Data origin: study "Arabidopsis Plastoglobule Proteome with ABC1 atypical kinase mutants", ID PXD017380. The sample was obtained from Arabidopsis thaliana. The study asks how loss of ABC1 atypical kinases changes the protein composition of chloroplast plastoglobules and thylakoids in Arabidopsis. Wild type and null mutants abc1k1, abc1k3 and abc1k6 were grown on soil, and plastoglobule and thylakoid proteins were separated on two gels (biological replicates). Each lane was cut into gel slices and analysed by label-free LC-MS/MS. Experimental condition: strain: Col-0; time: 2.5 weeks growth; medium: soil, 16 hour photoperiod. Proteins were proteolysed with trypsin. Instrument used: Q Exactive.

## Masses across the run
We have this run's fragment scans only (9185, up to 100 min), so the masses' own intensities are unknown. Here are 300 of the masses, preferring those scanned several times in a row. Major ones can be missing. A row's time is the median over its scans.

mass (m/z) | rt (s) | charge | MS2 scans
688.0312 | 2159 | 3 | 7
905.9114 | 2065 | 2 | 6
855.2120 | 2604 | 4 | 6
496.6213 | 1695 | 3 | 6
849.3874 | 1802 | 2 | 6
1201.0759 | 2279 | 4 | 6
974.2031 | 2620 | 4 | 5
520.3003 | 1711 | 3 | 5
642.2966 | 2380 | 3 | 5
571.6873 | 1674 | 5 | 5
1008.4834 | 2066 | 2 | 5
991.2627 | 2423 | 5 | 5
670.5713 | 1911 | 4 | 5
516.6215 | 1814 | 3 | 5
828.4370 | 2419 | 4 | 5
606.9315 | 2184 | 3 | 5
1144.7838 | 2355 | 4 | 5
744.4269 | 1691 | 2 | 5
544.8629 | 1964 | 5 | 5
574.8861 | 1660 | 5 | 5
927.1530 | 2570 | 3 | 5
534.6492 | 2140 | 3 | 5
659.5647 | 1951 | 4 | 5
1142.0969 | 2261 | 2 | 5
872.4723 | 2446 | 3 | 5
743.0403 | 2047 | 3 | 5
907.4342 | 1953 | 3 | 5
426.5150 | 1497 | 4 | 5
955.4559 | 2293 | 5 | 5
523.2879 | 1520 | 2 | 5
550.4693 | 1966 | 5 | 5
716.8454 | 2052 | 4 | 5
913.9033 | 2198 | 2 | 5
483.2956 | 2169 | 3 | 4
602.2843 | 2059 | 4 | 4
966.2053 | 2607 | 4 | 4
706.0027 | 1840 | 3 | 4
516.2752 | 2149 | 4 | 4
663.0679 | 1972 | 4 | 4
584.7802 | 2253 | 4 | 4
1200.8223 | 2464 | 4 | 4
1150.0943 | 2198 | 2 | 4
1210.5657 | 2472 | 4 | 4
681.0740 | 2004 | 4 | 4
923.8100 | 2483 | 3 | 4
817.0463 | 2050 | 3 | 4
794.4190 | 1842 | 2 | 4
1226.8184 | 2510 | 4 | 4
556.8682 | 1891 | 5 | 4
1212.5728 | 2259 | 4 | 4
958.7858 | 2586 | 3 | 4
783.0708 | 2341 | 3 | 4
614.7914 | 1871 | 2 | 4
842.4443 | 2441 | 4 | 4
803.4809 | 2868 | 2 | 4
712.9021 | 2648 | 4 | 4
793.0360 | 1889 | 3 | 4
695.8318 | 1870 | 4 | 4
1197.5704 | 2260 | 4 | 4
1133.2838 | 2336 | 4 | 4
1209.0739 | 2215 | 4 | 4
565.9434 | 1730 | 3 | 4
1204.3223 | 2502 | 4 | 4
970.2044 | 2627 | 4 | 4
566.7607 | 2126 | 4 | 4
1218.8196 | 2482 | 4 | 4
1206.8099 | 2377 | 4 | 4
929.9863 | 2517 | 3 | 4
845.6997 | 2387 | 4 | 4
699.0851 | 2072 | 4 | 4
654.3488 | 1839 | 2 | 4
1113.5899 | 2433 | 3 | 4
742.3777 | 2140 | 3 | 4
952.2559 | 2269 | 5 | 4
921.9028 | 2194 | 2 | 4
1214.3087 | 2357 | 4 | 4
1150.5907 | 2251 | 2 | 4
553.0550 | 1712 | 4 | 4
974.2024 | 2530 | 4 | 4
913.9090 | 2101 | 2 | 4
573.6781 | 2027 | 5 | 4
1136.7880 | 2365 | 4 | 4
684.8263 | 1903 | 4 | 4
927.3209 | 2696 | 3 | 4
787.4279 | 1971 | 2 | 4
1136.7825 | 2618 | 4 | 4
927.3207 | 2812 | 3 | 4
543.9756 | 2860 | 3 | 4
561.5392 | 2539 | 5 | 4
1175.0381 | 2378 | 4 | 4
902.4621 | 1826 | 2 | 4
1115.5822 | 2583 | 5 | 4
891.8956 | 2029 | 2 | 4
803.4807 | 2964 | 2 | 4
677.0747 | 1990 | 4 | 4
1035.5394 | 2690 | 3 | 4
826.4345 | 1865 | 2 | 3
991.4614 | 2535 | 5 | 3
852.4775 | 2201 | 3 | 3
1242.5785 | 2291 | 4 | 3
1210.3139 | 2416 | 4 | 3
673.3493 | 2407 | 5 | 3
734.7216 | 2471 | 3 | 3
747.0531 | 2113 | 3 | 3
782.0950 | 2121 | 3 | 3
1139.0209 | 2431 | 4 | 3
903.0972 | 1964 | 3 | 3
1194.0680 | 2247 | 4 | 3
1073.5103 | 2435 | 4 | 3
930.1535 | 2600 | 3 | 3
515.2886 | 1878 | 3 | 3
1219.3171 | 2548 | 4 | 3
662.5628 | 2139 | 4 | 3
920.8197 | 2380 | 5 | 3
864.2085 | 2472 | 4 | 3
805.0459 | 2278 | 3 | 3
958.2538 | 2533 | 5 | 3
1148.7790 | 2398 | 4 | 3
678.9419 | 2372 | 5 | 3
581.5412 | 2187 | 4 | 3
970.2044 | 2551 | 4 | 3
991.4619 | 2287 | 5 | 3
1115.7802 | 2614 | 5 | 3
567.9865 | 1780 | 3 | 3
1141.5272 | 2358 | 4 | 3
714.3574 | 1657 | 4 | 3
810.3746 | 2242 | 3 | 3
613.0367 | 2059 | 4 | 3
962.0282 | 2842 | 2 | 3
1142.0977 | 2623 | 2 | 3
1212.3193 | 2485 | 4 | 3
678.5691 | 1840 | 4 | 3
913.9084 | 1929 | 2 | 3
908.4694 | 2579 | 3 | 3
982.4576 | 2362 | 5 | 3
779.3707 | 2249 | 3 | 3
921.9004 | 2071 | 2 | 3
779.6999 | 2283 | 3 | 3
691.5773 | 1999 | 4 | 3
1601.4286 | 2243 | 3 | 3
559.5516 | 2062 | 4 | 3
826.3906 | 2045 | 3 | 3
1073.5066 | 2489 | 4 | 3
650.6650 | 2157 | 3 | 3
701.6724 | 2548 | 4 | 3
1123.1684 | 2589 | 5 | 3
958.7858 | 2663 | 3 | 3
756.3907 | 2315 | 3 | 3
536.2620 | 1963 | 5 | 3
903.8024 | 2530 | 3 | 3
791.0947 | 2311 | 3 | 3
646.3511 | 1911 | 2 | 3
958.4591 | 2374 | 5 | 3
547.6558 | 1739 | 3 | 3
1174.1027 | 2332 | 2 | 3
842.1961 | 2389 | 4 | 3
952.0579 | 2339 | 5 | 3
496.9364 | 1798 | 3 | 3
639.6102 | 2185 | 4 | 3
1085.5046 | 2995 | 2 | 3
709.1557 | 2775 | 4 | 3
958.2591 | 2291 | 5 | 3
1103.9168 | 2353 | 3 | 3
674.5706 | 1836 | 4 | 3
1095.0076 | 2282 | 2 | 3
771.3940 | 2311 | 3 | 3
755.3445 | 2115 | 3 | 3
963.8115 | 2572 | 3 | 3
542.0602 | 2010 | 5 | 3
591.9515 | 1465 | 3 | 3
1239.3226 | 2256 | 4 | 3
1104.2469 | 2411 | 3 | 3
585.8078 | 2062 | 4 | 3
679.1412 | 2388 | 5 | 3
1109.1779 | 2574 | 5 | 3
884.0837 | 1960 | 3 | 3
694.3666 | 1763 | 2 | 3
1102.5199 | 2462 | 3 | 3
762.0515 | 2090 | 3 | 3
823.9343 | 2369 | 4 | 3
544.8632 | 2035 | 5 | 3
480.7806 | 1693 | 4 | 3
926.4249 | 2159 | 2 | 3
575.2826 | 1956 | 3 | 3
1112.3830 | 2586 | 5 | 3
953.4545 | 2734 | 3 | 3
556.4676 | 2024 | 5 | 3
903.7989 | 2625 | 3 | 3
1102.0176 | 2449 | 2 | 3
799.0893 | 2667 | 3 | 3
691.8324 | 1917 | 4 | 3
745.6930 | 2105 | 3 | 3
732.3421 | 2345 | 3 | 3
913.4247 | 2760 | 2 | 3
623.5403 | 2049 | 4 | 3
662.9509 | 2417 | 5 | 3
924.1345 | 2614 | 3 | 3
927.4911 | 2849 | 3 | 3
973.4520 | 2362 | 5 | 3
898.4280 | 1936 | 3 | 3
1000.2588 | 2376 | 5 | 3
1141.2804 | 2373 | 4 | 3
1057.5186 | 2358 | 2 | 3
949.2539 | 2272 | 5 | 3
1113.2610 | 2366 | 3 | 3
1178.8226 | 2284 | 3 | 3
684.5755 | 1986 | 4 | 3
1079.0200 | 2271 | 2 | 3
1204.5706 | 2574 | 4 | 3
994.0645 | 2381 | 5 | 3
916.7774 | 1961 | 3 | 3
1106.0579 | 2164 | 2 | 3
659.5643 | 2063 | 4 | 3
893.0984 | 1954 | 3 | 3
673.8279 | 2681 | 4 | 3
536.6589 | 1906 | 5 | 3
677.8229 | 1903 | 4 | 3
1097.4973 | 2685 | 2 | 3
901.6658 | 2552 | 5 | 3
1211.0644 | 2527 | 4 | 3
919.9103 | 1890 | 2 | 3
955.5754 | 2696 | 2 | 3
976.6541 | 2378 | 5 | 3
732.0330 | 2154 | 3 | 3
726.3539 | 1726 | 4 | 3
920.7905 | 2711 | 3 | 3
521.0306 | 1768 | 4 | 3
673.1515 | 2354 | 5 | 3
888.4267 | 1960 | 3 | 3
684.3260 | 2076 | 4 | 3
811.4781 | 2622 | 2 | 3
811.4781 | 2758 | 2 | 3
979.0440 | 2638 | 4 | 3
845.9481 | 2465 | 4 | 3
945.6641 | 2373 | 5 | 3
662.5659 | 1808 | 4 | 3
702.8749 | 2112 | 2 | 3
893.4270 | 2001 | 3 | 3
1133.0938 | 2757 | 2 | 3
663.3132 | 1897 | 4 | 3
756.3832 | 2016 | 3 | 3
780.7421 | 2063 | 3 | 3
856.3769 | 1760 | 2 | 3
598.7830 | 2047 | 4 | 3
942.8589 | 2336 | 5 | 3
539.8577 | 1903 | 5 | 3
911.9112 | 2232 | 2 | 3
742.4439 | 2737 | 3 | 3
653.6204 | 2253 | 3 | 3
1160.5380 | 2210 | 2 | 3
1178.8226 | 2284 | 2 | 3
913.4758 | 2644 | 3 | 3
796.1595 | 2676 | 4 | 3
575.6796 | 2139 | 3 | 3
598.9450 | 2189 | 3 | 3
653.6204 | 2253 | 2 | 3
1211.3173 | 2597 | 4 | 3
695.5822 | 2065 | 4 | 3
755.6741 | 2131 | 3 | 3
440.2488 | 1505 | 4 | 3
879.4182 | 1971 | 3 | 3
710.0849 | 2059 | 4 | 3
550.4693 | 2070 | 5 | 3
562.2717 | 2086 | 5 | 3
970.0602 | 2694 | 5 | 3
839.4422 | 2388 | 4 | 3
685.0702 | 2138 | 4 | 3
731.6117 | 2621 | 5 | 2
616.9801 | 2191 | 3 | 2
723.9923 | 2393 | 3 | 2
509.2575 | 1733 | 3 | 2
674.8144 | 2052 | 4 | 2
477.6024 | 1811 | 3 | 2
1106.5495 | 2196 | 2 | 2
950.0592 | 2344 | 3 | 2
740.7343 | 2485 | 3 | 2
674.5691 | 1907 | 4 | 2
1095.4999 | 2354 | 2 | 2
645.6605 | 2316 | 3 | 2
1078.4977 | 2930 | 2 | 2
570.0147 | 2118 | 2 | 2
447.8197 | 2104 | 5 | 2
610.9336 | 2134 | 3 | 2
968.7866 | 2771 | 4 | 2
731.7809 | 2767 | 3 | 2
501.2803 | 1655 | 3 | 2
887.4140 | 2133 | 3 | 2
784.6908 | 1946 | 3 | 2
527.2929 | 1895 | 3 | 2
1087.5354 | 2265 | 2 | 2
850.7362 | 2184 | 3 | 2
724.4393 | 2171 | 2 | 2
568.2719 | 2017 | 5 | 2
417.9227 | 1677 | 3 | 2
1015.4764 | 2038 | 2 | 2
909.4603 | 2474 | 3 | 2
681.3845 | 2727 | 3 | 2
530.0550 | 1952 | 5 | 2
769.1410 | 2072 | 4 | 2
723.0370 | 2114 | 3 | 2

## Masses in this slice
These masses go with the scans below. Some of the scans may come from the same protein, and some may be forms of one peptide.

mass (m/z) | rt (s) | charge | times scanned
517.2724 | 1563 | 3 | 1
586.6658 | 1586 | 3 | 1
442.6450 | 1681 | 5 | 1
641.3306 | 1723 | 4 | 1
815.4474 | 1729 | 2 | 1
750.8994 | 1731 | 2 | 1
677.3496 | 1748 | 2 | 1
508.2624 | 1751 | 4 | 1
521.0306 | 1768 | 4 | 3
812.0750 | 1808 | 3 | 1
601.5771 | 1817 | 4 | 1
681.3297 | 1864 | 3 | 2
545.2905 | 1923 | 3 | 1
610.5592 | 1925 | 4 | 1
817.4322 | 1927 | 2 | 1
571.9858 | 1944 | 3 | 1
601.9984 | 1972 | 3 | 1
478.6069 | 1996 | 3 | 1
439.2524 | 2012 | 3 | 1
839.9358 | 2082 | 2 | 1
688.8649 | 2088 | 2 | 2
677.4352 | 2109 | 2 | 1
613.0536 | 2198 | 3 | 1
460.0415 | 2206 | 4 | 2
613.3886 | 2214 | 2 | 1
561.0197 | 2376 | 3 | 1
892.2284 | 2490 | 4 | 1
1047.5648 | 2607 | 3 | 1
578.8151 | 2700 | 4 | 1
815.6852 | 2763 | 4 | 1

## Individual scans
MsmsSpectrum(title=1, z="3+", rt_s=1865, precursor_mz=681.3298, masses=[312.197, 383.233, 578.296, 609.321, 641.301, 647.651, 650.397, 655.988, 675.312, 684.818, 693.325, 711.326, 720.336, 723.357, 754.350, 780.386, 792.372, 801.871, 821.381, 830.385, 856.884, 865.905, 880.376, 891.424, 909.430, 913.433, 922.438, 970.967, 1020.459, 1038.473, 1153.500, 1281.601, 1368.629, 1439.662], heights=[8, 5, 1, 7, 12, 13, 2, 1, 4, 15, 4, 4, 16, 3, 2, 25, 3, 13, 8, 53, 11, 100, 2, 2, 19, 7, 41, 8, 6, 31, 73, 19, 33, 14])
Interpretation: TPIAGYASKDEEGNC(+57.02)IFR(+14.02)
Confidence in the match: fairly high, 85%
Explained peaks: {"b3": 312.197, "b4": 383.233, "y4": 609.321, "y10++": 641.301, "y17+++": 647.651, "y11++": 684.818, "y12-H2O++": 711.326, "y12++": 720.336, "y6": 780.386, "y13++": 801.871, "y14-H2O++": 821.381, "y14++": 830.385, "y15++": 865.905, "y7-H2O": 891.424, "y7": 909.430, "y16-H2O++": 913.433, "y16++": 922.438, "y17++": 970.967, "y8-H2O": 1020.459, "y8": 1038.473, "y9": 1153.500, "y10": 1281.601, "y11": 1368.629, "y12": 1439.662}

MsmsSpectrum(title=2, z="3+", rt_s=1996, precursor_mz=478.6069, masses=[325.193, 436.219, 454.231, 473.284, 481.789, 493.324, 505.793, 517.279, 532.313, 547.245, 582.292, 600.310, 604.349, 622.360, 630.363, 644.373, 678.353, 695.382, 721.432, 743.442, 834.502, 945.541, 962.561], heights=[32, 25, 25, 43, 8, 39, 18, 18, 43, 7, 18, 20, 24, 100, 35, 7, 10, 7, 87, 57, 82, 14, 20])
Interpretation: EQLTQLVEFAKK
Confidence in the match: fairly high, 90%
Explained peaks: {"b4-H2O": 454.231, "y8++": 481.789, "y9++": 532.313, "b5-H2O": 582.292, "b5": 600.310, "y5-H2O": 604.349, "y5": 622.360, "y11-NH3++": 644.373, "b6-H2O": 695.382, "y6": 721.432, "y7": 834.502, "y8-NH3": 945.541, "y8": 962.561}

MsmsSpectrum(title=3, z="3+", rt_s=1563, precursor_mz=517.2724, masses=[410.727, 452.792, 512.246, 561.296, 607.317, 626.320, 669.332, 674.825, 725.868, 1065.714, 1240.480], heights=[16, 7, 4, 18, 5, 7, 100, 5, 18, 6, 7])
Interpretation: VLSEVSDQTRYPR
Confidence in the match: fairly high, 90%
Explained peaks: {"y6++": 410.727, "y9++": 561.296, "y11++": 669.332, "y12++": 725.868}

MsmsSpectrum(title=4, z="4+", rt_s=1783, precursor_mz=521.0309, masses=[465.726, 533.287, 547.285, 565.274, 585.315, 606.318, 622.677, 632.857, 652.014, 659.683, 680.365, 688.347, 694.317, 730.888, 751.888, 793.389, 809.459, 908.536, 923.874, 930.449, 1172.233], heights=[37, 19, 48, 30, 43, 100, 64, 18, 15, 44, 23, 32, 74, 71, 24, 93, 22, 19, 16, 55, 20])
Interpretation: SQILHKYPALHVEENFR
Confidence in the match: high, 99%
Explained peaks: {"y7++": 465.726, "y13+++": 547.285, "y4": 565.274, "y10++": 606.318, "y15+++": 622.677, "y5": 694.317, "y12++": 751.888, "y6": 793.389, "y7": 930.449}

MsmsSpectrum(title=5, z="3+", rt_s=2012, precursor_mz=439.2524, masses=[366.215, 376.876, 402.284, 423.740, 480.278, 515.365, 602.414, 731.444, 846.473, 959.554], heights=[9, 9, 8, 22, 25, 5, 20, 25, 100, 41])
Interpretation: LGWIDESIVKR
Confidence in the match: high, 99%
Explained peaks: {"y3": 402.284, "y7++": 423.740, "y8++": 480.278, "y4": 515.365, "y6": 731.444, "y7": 846.473, "y8": 959.554}

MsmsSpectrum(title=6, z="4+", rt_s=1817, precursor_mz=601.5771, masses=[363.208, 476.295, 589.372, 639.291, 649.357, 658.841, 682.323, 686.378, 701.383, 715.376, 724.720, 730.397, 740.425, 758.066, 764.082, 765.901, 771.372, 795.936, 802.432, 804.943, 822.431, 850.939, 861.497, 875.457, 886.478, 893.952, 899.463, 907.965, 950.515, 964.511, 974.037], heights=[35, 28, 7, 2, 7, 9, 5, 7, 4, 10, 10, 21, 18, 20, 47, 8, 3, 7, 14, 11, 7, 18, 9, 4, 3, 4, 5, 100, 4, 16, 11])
Interpretation: LTDQSHIEHRVLVDGNLITSR
Confidence in the match: high, 99%
Explained peaks: {"y5": 589.372, "y17+++": 649.357, "b11++": 658.841, "b6": 682.323, "y6-NH3": 686.378, "b12++": 715.376, "y19+++": 730.397, "y13++": 740.425, "y20+++": 764.082, "y14-H2O++": 795.936, "y14++": 804.943, "b14++": 822.431, "b15++": 850.939, "y15++": 861.497, "y8": 875.457, "b16-NH3++": 899.463, "b16++": 907.965, "b17++": 964.511}

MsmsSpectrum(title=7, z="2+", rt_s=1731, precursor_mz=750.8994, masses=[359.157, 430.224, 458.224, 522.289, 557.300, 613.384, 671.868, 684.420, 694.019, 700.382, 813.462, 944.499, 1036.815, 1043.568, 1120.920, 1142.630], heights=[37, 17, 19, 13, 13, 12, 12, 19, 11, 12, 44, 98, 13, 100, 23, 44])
Interpretation: TGAEVVMEAVNKPR
Confidence in the match: high, 99%
Explained peaks: {"b4": 359.157, "b5": 458.224, "y9++": 522.289, "b6": 557.300, "y5": 613.384, "y12++": 671.868, "y6": 684.420, "y13++": 700.382, "y7": 813.462, "y8": 944.499, "y9": 1043.568, "y10": 1142.630}

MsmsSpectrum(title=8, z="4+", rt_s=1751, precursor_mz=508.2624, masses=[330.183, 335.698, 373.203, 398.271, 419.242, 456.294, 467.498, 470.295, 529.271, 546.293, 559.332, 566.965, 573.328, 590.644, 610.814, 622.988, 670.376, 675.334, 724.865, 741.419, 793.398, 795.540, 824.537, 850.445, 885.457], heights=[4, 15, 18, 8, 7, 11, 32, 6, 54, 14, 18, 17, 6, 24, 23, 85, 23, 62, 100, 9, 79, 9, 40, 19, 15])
Interpretation: YPALHVEENFRGNVQTR
Confidence in the match: high, 99%
Explained peaks: {"internal PALH": 419.242, "y16++++": 467.498, "y13+++": 529.271, "y9++": 546.293, "y14+++": 566.965, "y15+++": 590.644, "y10++": 610.814, "y16+++": 622.988, "y11++": 675.334, "y12++": 724.865, "y13++": 793.398, "y15++": 885.457}

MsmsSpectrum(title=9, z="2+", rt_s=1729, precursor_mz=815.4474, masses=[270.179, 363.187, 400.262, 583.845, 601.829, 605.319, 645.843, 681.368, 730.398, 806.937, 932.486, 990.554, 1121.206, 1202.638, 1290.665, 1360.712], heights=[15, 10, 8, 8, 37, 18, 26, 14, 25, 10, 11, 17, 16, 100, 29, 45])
Interpretation: GLVASPDGTKVLETSR
Confidence in the match: fairly high, 90%
Explained peaks: {"b3": 270.179, "y11++": 601.829, "y5": 605.319, "y14++": 730.398, "prec-NH3++": 806.937, "y9": 990.554, "y11": 1202.638, "y13": 1360.712}

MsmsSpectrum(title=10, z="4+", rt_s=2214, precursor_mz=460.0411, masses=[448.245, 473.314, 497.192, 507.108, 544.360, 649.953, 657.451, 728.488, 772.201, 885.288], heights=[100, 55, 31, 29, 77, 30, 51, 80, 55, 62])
Interpretation: LQGGKVQATLLALAGLKR
Confidence in the match: low, 60%
Explained peaks: {"y4": 473.314, "y5": 544.360, "y6": 657.451, "y7": 728.488}

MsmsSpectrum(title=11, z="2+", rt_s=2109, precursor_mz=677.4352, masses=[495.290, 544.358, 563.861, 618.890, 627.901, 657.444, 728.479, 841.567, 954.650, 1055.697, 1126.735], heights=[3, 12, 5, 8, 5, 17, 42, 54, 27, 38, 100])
Interpretation: VQATLLALAGLKR
Confidence in the match: high, 99%
Explained peaks: {"b5-H2O": 495.290, "y5": 544.358, "y12-H2O++": 618.890, "y12++": 627.901, "y6": 657.444, "y7": 728.479, "y8": 841.567, "y9": 954.650, "y10": 1055.697, "y11": 1126.735}

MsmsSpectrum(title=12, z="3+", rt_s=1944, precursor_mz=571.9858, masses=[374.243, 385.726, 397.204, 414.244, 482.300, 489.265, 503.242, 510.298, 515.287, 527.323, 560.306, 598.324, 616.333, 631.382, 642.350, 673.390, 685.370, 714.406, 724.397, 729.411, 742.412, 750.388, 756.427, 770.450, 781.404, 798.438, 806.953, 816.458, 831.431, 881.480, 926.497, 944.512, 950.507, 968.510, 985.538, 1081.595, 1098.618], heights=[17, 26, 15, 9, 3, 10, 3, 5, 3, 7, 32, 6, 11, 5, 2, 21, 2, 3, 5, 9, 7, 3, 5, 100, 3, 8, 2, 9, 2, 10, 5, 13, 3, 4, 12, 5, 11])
Interpretation: TTGDKILSQPLADIGGK
Confidence in the match: high, 99%
Explained peaks: {"y4": 374.243, "y8++": 385.726, "y5": 489.265, "b5": 503.242, "internal PLADI": 510.298, "y6": 560.306, "b6-H2O": 598.324, "b6": 616.333, "y7": 673.390, "b7": 729.411, "y15++": 756.427, "y8": 770.450, "b8-H2O": 798.438, "y16++": 806.953, "b8": 816.458, "y9-NH3": 881.480, "b9-H2O": 926.497, "b9": 944.512, "y10-NH3": 968.510, "y10": 985.538, "y11-NH3": 1081.595, "y11": 1098.618}

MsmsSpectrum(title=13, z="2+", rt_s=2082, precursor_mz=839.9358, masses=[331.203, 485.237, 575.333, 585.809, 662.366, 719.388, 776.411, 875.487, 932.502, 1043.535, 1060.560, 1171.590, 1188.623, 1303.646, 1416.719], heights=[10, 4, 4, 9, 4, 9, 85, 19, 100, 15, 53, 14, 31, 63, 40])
Interpretation: YVLDQQGVGGSMIGVR
Confidence in the match: high, 99%
Explained peaks: {"y3": 331.203, "internal LDQQ": 485.237, "y5": 575.333, "y12-H2O++": 585.809, "y6": 662.366, "y7": 719.388, "y8": 776.411, "y9": 875.487, "y10": 932.502, "y11-NH3": 1043.535, "y11": 1060.560, "y12-NH3": 1171.590, "y12": 1188.623, "y13": 1303.646, "y14": 1416.719}

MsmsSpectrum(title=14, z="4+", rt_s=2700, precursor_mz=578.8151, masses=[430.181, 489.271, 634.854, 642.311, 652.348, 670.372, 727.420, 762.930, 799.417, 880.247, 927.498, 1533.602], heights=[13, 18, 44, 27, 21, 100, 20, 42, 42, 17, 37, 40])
Interpretation: GPGTSLEFALAIVEKFYGREK
Confidence in the match: fairly high, 90%
Explained peaks: {"y4": 489.271, "y10++": 634.854, "b7": 642.311, "y5": 652.348, "y11++": 670.372, "y6": 799.417, "y7": 927.498}

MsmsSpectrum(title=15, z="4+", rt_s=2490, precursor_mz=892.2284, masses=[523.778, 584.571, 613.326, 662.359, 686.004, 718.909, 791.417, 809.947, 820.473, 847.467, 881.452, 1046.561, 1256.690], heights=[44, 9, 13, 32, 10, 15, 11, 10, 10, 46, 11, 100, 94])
Interpretation: SAHLLKYPDAQVISLGIGDTTEPIPEVITSAMAK
Confidence in the match: low, 60%
Explained peaks: {"y10++": 523.778, "b12++": 662.359, "b13++": 718.909, "b15-H2O++": 809.947, "y8": 820.473, "b16++": 847.467, "y10": 1046.561, "y12": 1256.690}

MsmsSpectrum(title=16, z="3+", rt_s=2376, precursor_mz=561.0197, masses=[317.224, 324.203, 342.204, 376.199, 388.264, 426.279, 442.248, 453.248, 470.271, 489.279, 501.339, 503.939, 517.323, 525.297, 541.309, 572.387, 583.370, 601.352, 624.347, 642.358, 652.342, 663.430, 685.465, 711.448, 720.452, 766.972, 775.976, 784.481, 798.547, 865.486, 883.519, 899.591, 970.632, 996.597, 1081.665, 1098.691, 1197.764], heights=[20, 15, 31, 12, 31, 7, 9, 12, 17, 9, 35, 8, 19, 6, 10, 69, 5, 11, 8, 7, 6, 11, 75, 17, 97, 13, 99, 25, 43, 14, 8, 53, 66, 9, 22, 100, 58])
Interpretation: LQGGKVQATLLALAGLK
Confidence in the match: high, 99%
Explained peaks: {"y3": 317.224, "b9++": 442.248, "y5": 501.339, "y6": 572.387, "y13++": 663.430, "y7": 685.465, "y15-H2O++": 711.448, "y15++": 720.452, "y16-NH3++": 775.976, "y16++": 784.481, "y8": 798.547, "b9-H2O": 865.486, "y9": 899.591, "y10": 970.632, "b10": 996.597, "y11-NH3": 1081.665, "y11": 1098.691, "y12": 1197.764}

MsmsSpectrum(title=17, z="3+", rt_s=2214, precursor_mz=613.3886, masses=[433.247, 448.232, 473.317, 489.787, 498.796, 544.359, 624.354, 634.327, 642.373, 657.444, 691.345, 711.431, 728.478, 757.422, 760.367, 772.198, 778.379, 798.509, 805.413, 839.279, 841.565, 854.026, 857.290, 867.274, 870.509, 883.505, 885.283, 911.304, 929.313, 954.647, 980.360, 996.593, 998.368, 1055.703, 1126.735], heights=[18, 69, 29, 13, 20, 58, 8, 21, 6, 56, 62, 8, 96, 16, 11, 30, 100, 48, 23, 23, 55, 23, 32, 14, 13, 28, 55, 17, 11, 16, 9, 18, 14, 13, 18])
Interpretation: LQGGKVQATLLALAGLKR via the M+1 peak
Confidence in the match: high, 99%
Explained peaks: {"b9-H2O++": 433.247, "y4": 473.317, "b10-H2O++": 489.787, "b10++": 498.796, "y5": 544.359, "y6": 657.444, "b15++": 711.431, "y7": 728.478, "y16++": 798.509, "y8": 841.565, "y17-NH3++": 854.026, "b9": 883.505, "y9": 954.647, "b10": 996.593, "y10": 1055.703, "y11": 1126.735}

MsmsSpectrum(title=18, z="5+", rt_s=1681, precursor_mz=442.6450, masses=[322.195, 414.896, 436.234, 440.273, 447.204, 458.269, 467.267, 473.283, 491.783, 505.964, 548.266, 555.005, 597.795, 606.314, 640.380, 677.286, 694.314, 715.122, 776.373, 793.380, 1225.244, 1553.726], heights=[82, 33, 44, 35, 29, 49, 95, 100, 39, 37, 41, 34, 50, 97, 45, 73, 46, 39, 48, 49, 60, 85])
Compared with scan 4, this peptide measures about 128.09 Da heavier. Recurring here: scan 4's y5, y6 and y10++.
Interpretation: KSQILHKYPALHVEENFR
Confidence in the match: fairly high, 90%
Explained peaks: {"y3": 436.234, "b13+++": 505.964, "y10-NH3++": 597.795, "y10++": 606.314, "b11++": 640.380, "y5-NH3": 677.286, "y5": 694.314, "y6": 793.380}

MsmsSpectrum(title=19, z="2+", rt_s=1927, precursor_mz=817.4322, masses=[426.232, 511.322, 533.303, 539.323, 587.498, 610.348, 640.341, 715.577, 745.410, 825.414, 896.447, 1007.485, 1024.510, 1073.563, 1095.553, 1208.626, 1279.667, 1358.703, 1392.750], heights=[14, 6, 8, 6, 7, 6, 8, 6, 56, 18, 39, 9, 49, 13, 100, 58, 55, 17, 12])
Interpretation: GSPLALAQAYETREK
Confidence in the match: high, 99%
Explained peaks: {"b5": 426.232, "a6": 511.322, "y4": 533.303, "b6": 539.323, "b7": 610.348, "y11++": 640.341, "y13++": 745.410, "y6": 825.414, "y7": 896.447, "y8-NH3": 1007.485, "y8": 1024.510, "y9": 1095.553, "y10": 1208.626, "y11": 1279.667, "b13": 1358.703, "y12": 1392.750}

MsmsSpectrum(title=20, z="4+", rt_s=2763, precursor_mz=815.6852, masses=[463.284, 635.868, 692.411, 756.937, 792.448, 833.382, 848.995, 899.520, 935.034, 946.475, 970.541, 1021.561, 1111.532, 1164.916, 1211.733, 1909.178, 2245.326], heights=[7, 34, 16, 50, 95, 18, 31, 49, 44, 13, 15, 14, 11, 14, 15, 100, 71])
Interpretation: EDVRDAFIC(+57.02)LTAATLAELPAGSVVGTASLRR
Confidence in the match: fairly high, 90%
Explained peaks: {"y13++": 635.868, "y14++": 692.411, "y15++": 756.937, "y16++": 792.448, "b7": 833.382, "y17++": 848.995, "y18++": 899.520, "y19++": 935.034, "b8": 946.475, "y20++": 970.541}

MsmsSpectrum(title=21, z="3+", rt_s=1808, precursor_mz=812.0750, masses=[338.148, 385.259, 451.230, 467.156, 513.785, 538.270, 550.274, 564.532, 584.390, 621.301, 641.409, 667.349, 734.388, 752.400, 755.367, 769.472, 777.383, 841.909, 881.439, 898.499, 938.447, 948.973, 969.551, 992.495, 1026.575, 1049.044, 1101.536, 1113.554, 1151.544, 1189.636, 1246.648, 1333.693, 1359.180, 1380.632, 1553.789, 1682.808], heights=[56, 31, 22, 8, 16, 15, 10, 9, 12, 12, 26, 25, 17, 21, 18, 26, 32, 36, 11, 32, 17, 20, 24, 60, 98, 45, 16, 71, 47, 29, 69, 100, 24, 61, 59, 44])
Interpretation: AHELSTIEGYSGYGAEQGAKPLR
Confidence in the match: high, 99%
Explained peaks: {"b3": 338.148, "y3": 385.259, "b4": 451.230, "y10++": 513.785, "b5": 538.270, "y5": 584.390, "b6-H2O": 621.301, "y6": 641.409, "y13++": 667.349, "b7-H2O": 734.388, "b7": 752.400, "y7": 769.472, "y15++": 777.383, "y16++": 841.909, "b8": 881.439, "y8": 898.499, "b9": 938.447, "y18++": 948.973, "y9": 969.551, "y19++": 992.495, "y10": 1026.575, "y20++": 1049.044, "b10": 1101.536, "y21++": 1113.554, "y11": 1189.636, "y12": 1246.648, "y13": 1333.693, "y15": 1553.789, "y16": 1682.808}

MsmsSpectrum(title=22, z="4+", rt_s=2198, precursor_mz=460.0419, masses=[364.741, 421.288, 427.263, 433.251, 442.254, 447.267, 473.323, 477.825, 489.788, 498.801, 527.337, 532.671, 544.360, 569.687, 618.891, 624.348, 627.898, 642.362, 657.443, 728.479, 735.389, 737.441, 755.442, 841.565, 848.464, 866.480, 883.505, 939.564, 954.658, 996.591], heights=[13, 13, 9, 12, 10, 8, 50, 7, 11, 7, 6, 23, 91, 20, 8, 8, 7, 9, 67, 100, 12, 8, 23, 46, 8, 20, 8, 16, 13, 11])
Compared with scan 16, this peptide measures about 156.10 Da heavier. Shared peaks include scan 16's b9++ and b10. Shifted by that mass: that scan's y3 to 473.323 (y4 here), y5 to 657.443 (y6 here), y6 to 728.479 (y7 here), y7 to 841.565 (y8 here), y8 to 954.658 (y9 here).
Interpretation: LQGGKVQATLLALAGLKR
Confidence in the match: fairly high, 90%
Explained peaks: {"y7++": 364.741, "y8++": 421.288, "b9-H2O++": 433.251, "b9++": 442.254, "y4": 473.323, "y9++": 477.825, "b10-H2O++": 489.788, "b10++": 498.801, "y5-NH3": 527.337, "y16+++": 532.671, "y5": 544.360, "y12-H2O++": 618.891, "y12++": 627.898, "y6": 657.443, "y7": 728.479, "y8": 841.565, "b9-NH3": 866.480, "b9": 883.505, "y9": 954.658, "b10": 996.591}

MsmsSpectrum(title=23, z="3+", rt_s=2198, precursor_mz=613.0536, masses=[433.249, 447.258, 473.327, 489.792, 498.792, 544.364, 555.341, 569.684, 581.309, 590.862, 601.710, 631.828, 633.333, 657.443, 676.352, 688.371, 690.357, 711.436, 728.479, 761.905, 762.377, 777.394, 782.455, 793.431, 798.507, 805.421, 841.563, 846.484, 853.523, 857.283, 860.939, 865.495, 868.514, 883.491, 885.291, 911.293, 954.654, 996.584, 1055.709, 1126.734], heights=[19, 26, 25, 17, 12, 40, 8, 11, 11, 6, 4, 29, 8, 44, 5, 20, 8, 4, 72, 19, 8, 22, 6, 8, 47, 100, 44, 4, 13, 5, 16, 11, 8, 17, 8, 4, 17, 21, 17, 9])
Same neutral mass as scan 22, at another charge and at about the same time. Shared peaks include scan 22's b10, b10++, y4, y5, y6, y7, y8 and y9.
Interpretation: LQGGKVQATLLALAGLKR
Confidence in the match: high, 99%
Explained peaks: {"b9-H2O++": 433.249, "y4": 473.327, "b10-H2O++": 489.792, "b10++": 498.792, "y5": 544.364, "b11++": 555.341, "b12++": 590.862, "y6": 657.443, "b15++": 711.436, "y7": 728.479, "b8": 782.455, "y16++": 798.507, "y8": 841.563, "y17-H2O++": 853.523, "b9-H2O": 865.495, "b9": 883.491, "y9": 954.654, "b10": 996.584, "y10": 1055.709, "y11": 1126.734}

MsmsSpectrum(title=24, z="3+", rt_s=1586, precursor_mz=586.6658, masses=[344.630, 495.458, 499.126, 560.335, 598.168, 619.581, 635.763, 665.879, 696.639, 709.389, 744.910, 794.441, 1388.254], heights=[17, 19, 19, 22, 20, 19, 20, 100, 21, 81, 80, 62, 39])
Interpretation: GLVASPDGTKVLETSRK
Confidence in the match: fairly high, 90%
Explained peaks: {"y12++": 665.879, "y13++": 709.389, "y14++": 744.910, "y15++": 794.441}

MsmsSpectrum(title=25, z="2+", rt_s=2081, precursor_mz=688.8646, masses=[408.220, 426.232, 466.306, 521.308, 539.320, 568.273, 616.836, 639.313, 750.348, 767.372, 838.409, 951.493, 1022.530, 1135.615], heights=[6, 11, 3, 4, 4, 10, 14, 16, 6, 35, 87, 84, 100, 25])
Against scan 19, this peptide measures about 257.14 Da lighter. The peaks in common include that scan's b5 and b6. Moved by the same mass: that scan's y6 to 568.273 (y4 here), y7 to 639.313 (y5 here), y8 to 767.372 (y6 here), y9 to 838.409 (y7 here), y10 to 951.493 (y8 here).
Interpretation: GSPLALAQAYETR
Confidence in the match: high, 99%
Explained peaks: {"b5": 426.232, "internal PLALA": 466.306, "b6-H2O": 521.308, "b6": 539.320, "y4": 568.273, "y11++": 616.836, "y5": 639.313, "y6-NH3": 750.348, "y6": 767.372, "y7": 838.409, "y8": 951.493, "y9": 1022.530, "y10": 1135.615}

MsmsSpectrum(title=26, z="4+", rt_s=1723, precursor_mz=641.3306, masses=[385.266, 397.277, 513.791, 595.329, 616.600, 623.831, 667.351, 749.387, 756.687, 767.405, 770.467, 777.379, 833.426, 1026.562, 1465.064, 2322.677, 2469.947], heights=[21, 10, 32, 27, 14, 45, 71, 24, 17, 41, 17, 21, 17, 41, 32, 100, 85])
Against scan 21, this peptide measures about 128.09 Da heavier. Recurring here: scan 21's y10, y10++, y13++ and y15++.
Interpretation: KAHELSTIEGYSGYGAEQGAKPLR
Confidence in the match: fairly high, 90%
Explained peaks: {"y10++": 513.791, "y11++": 595.329, "y12++": 623.831, "y13++": 667.351, "b7-H2O": 749.387, "b7": 767.405, "y15++": 777.379, "y10": 1026.562}

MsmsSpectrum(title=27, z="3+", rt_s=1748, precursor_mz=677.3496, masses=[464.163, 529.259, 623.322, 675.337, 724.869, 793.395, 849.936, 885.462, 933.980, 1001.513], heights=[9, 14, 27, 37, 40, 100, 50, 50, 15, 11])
Same neutral mass as scan 8, in a different charge state and at about the same time. Shared peaks include scan 8's y11++, y12++, y13++ and y15++.
Interpretation: YPALHVEENFRGNVQTR
Confidence in the match: fairly high, 90%
Explained peaks: {"y11++": 675.337, "y12++": 724.869, "y13++": 793.395, "y14++": 849.936, "y15++": 885.462, "y16++": 933.980}

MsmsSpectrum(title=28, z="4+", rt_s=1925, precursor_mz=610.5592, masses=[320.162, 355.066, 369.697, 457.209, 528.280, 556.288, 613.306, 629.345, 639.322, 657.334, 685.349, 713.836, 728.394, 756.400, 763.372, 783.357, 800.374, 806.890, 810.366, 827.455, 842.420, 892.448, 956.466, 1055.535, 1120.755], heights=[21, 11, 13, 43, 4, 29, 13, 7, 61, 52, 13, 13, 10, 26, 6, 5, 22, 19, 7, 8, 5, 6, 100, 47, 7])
Interpretation: RGGADVTVASVENQVGVDAC(+57.02)HGIK
Confidence in the match: fairly high, 90%
Explained peaks: {"b7-H2O++": 320.162, "b8-H2O++": 369.697, "b5": 457.209, "b6": 556.288, "b7-H2O": 639.322, "b7": 657.334, "y6": 685.349, "y13++": 713.836, "b8": 756.400, "y14++": 763.372, "y7-NH3": 783.357, "y7": 800.374, "y15++": 806.890, "y16++": 842.420, "y9": 956.466, "y10": 1055.535}

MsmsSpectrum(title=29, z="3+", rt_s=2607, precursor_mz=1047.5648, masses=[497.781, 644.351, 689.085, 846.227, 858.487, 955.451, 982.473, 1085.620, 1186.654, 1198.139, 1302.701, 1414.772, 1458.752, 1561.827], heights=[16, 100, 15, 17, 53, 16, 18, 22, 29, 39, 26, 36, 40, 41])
Interpretation: LITYGTVM(+15.99)GGLLSEKFLDTNLTIPFAGPR
Confidence in the match: low, 60%
Explained peaks: {"y6": 644.351, "y8": 858.487, "y10": 1085.620, "y11": 1186.654, "y13": 1414.772, "y14": 1561.827}

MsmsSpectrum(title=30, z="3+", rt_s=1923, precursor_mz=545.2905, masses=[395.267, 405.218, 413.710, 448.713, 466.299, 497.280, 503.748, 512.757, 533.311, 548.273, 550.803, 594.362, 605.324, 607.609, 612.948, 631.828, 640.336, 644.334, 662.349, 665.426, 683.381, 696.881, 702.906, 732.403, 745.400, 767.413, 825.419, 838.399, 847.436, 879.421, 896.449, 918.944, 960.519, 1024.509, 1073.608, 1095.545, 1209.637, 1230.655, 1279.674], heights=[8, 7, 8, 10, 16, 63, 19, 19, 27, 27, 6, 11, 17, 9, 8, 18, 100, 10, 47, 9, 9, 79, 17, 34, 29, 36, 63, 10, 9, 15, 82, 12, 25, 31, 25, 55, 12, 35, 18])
The same neutral mass as scan 19, at another charge and at about the same time. The peaks in common include scan 19's y4, y6, y7, y8, y9, y11, y11++ and y13++.
Interpretation: GSPLALAQAYETREK
Confidence in the match: high, 99%
Explained peaks: {"internal PLAL": 395.267, "y8-H2O++": 503.748, "y8++": 512.757, "y4": 533.311, "y9++": 548.273, "internal PLALAQ": 594.362, "y11-NH3++": 631.828, "y11++": 640.336, "y5-H2O": 644.334, "y5": 662.349, "y12++": 696.881, "y13++": 745.400, "y6": 825.419, "y7-NH3": 879.421, "y7": 896.449, "y8": 1024.509, "y9": 1095.545, "y11": 1279.674}

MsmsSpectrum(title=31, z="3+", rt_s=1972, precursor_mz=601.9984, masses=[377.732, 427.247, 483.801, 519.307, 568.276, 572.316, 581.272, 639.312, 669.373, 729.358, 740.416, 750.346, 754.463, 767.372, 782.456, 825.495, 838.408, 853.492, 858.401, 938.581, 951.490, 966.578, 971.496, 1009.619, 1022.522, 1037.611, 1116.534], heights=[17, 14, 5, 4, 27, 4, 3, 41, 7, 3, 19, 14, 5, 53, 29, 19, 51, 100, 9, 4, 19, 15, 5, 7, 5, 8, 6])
Compared with scan 25, this peptide measures about 427.26 Da heavier. Shared peaks include that scan's y4, y5, y6, y7, y8 and y9. Shifted by that mass: that scan's b5 to 853.492 (b9 here), b6 to 966.578 (b10 here).
Interpretation: IGTRGSPLALAQAYETR
Confidence in the match: high, 99%
Explained peaks: {"b9++": 427.247, "b11++": 519.307, "y4": 568.276, "b6": 572.316, "y5": 639.312, "b7": 669.373, "y6-NH3": 750.346, "a8": 754.463, "y6": 767.372, "b8": 782.456, "a9": 825.495, "y7": 838.408, "b9": 853.492, "a10": 938.581, "y8": 951.490, "b10": 966.578, "a11": 1009.619, "y9": 1022.522, "b11": 1037.611}

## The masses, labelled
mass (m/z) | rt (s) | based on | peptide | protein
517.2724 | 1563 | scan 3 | VLSEVSDQTRYPR | IMPL1
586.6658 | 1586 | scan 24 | GLVASPDGTKVLETSRK | HEMC
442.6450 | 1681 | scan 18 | KSQILHKYPALHVEENFR | HEMC
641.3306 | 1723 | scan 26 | KAHELSTIEGYSGYGAEQGAKPLR | DAP
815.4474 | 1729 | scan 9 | GLVASPDGTKVLETSR | HEMC
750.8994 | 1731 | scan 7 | TGAEVVMEAVNKPR | IMPL1
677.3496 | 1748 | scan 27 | YPALHVEENFRGNVQTR | HEMC
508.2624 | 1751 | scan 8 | YPALHVEENFRGNVQTR | HEMC
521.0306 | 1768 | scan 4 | SQILHKYPALHVEENFR | HEMC
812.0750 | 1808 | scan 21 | AHELSTIEGYSGYGAEQGAKPLR | DAP
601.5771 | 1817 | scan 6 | LTDQSHIEHRVLVDGNLITSR | DJ1B
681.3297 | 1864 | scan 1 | TPIAGYASKDEEGNC(+57.02)IFR(+14.02) | HEMC
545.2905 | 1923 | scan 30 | GSPLALAQAYETREK | HEMC
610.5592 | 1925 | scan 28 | RGGADVTVASVENQVGVDAC(+57.02)HGIK | DJ1B
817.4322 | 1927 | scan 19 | GSPLALAQAYETREK | HEMC
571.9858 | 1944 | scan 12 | TTGDKILSQPLADIGGK | HEMC
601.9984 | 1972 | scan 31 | IGTRGSPLALAQAYETR | HEMC
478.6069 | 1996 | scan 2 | EQLTQLVEFAKK | DAP
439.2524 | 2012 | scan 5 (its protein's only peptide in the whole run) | LGWIDESIVKR | DHQS (rests on one peptide)
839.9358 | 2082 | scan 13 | YVLDQQGVGGSMIGVR | hypothetical protein (A0A7G2EEC1)
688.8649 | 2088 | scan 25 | GSPLALAQAYETR | HEMC
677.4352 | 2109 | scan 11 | VQATLLALAGLKR | HEMC
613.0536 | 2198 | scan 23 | LQGGKVQATLLALAGLKR | HEMC
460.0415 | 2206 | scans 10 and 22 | LQGGKVQATLLALAGLKR | HEMC
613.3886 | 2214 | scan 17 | LQGGKVQATLLALAGLKR via the M+1 peak | HEMC
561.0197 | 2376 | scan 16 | LQGGKVQATLLALAGLK | HEMC
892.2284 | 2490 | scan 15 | SAHLLKYPDAQVISLGIGDTTEPIPEVITSAMAK (uncertain) | DAP, if the peptide is right
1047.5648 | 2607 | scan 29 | LITYGTVM(+15.99)GGLLSEKFLDTNLTIPFAGPR (uncertain) | hypothetical protein (A0A7G2EEC1), if the peptide is right
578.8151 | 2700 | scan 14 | GPGTSLEFALAIVEKFYGREK | DJ1B
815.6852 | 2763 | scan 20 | EDVRDAFIC(+57.02)LTAATLAELPAGSVVGTASLRR | HEMC

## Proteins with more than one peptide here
- Scans 1, 4, 8, 9, 11, 12, 16, 17, 18, 19, 20, 22, 23, 24, 25, 27, 30 and 31: 14 peptides of Porphobilinogen deaminase, chloroplastic (HEMC, Q43316). These scans cover residues 77-95, 116-132, 175-229, 233-250 and 318-352 of its 382 residues. Scan 10 may belong here too.
- Scans 2, 21 and 26: 3 peptides of LL-diaminopimelate aminotransferase, chloroplastic (DAP, Q93ZN9). These scans cover residues 116-139 and 253-264 of its 461 residues. Scan 15 may belong here too.
- Scans 3 and 7: 2 peptides of Phosphatase IMPL1, chloroplastic (IMPL1, Q94F00). These scans cover residues 61-73 and 97-110 of its 371 residues.
- Scans 6, 14 and 28: 3 peptides of Protein DJ-1 homolog B (DJ1B, Q9MAH3). These scans cover residues 77-100 and 387-428 of its 438 residues.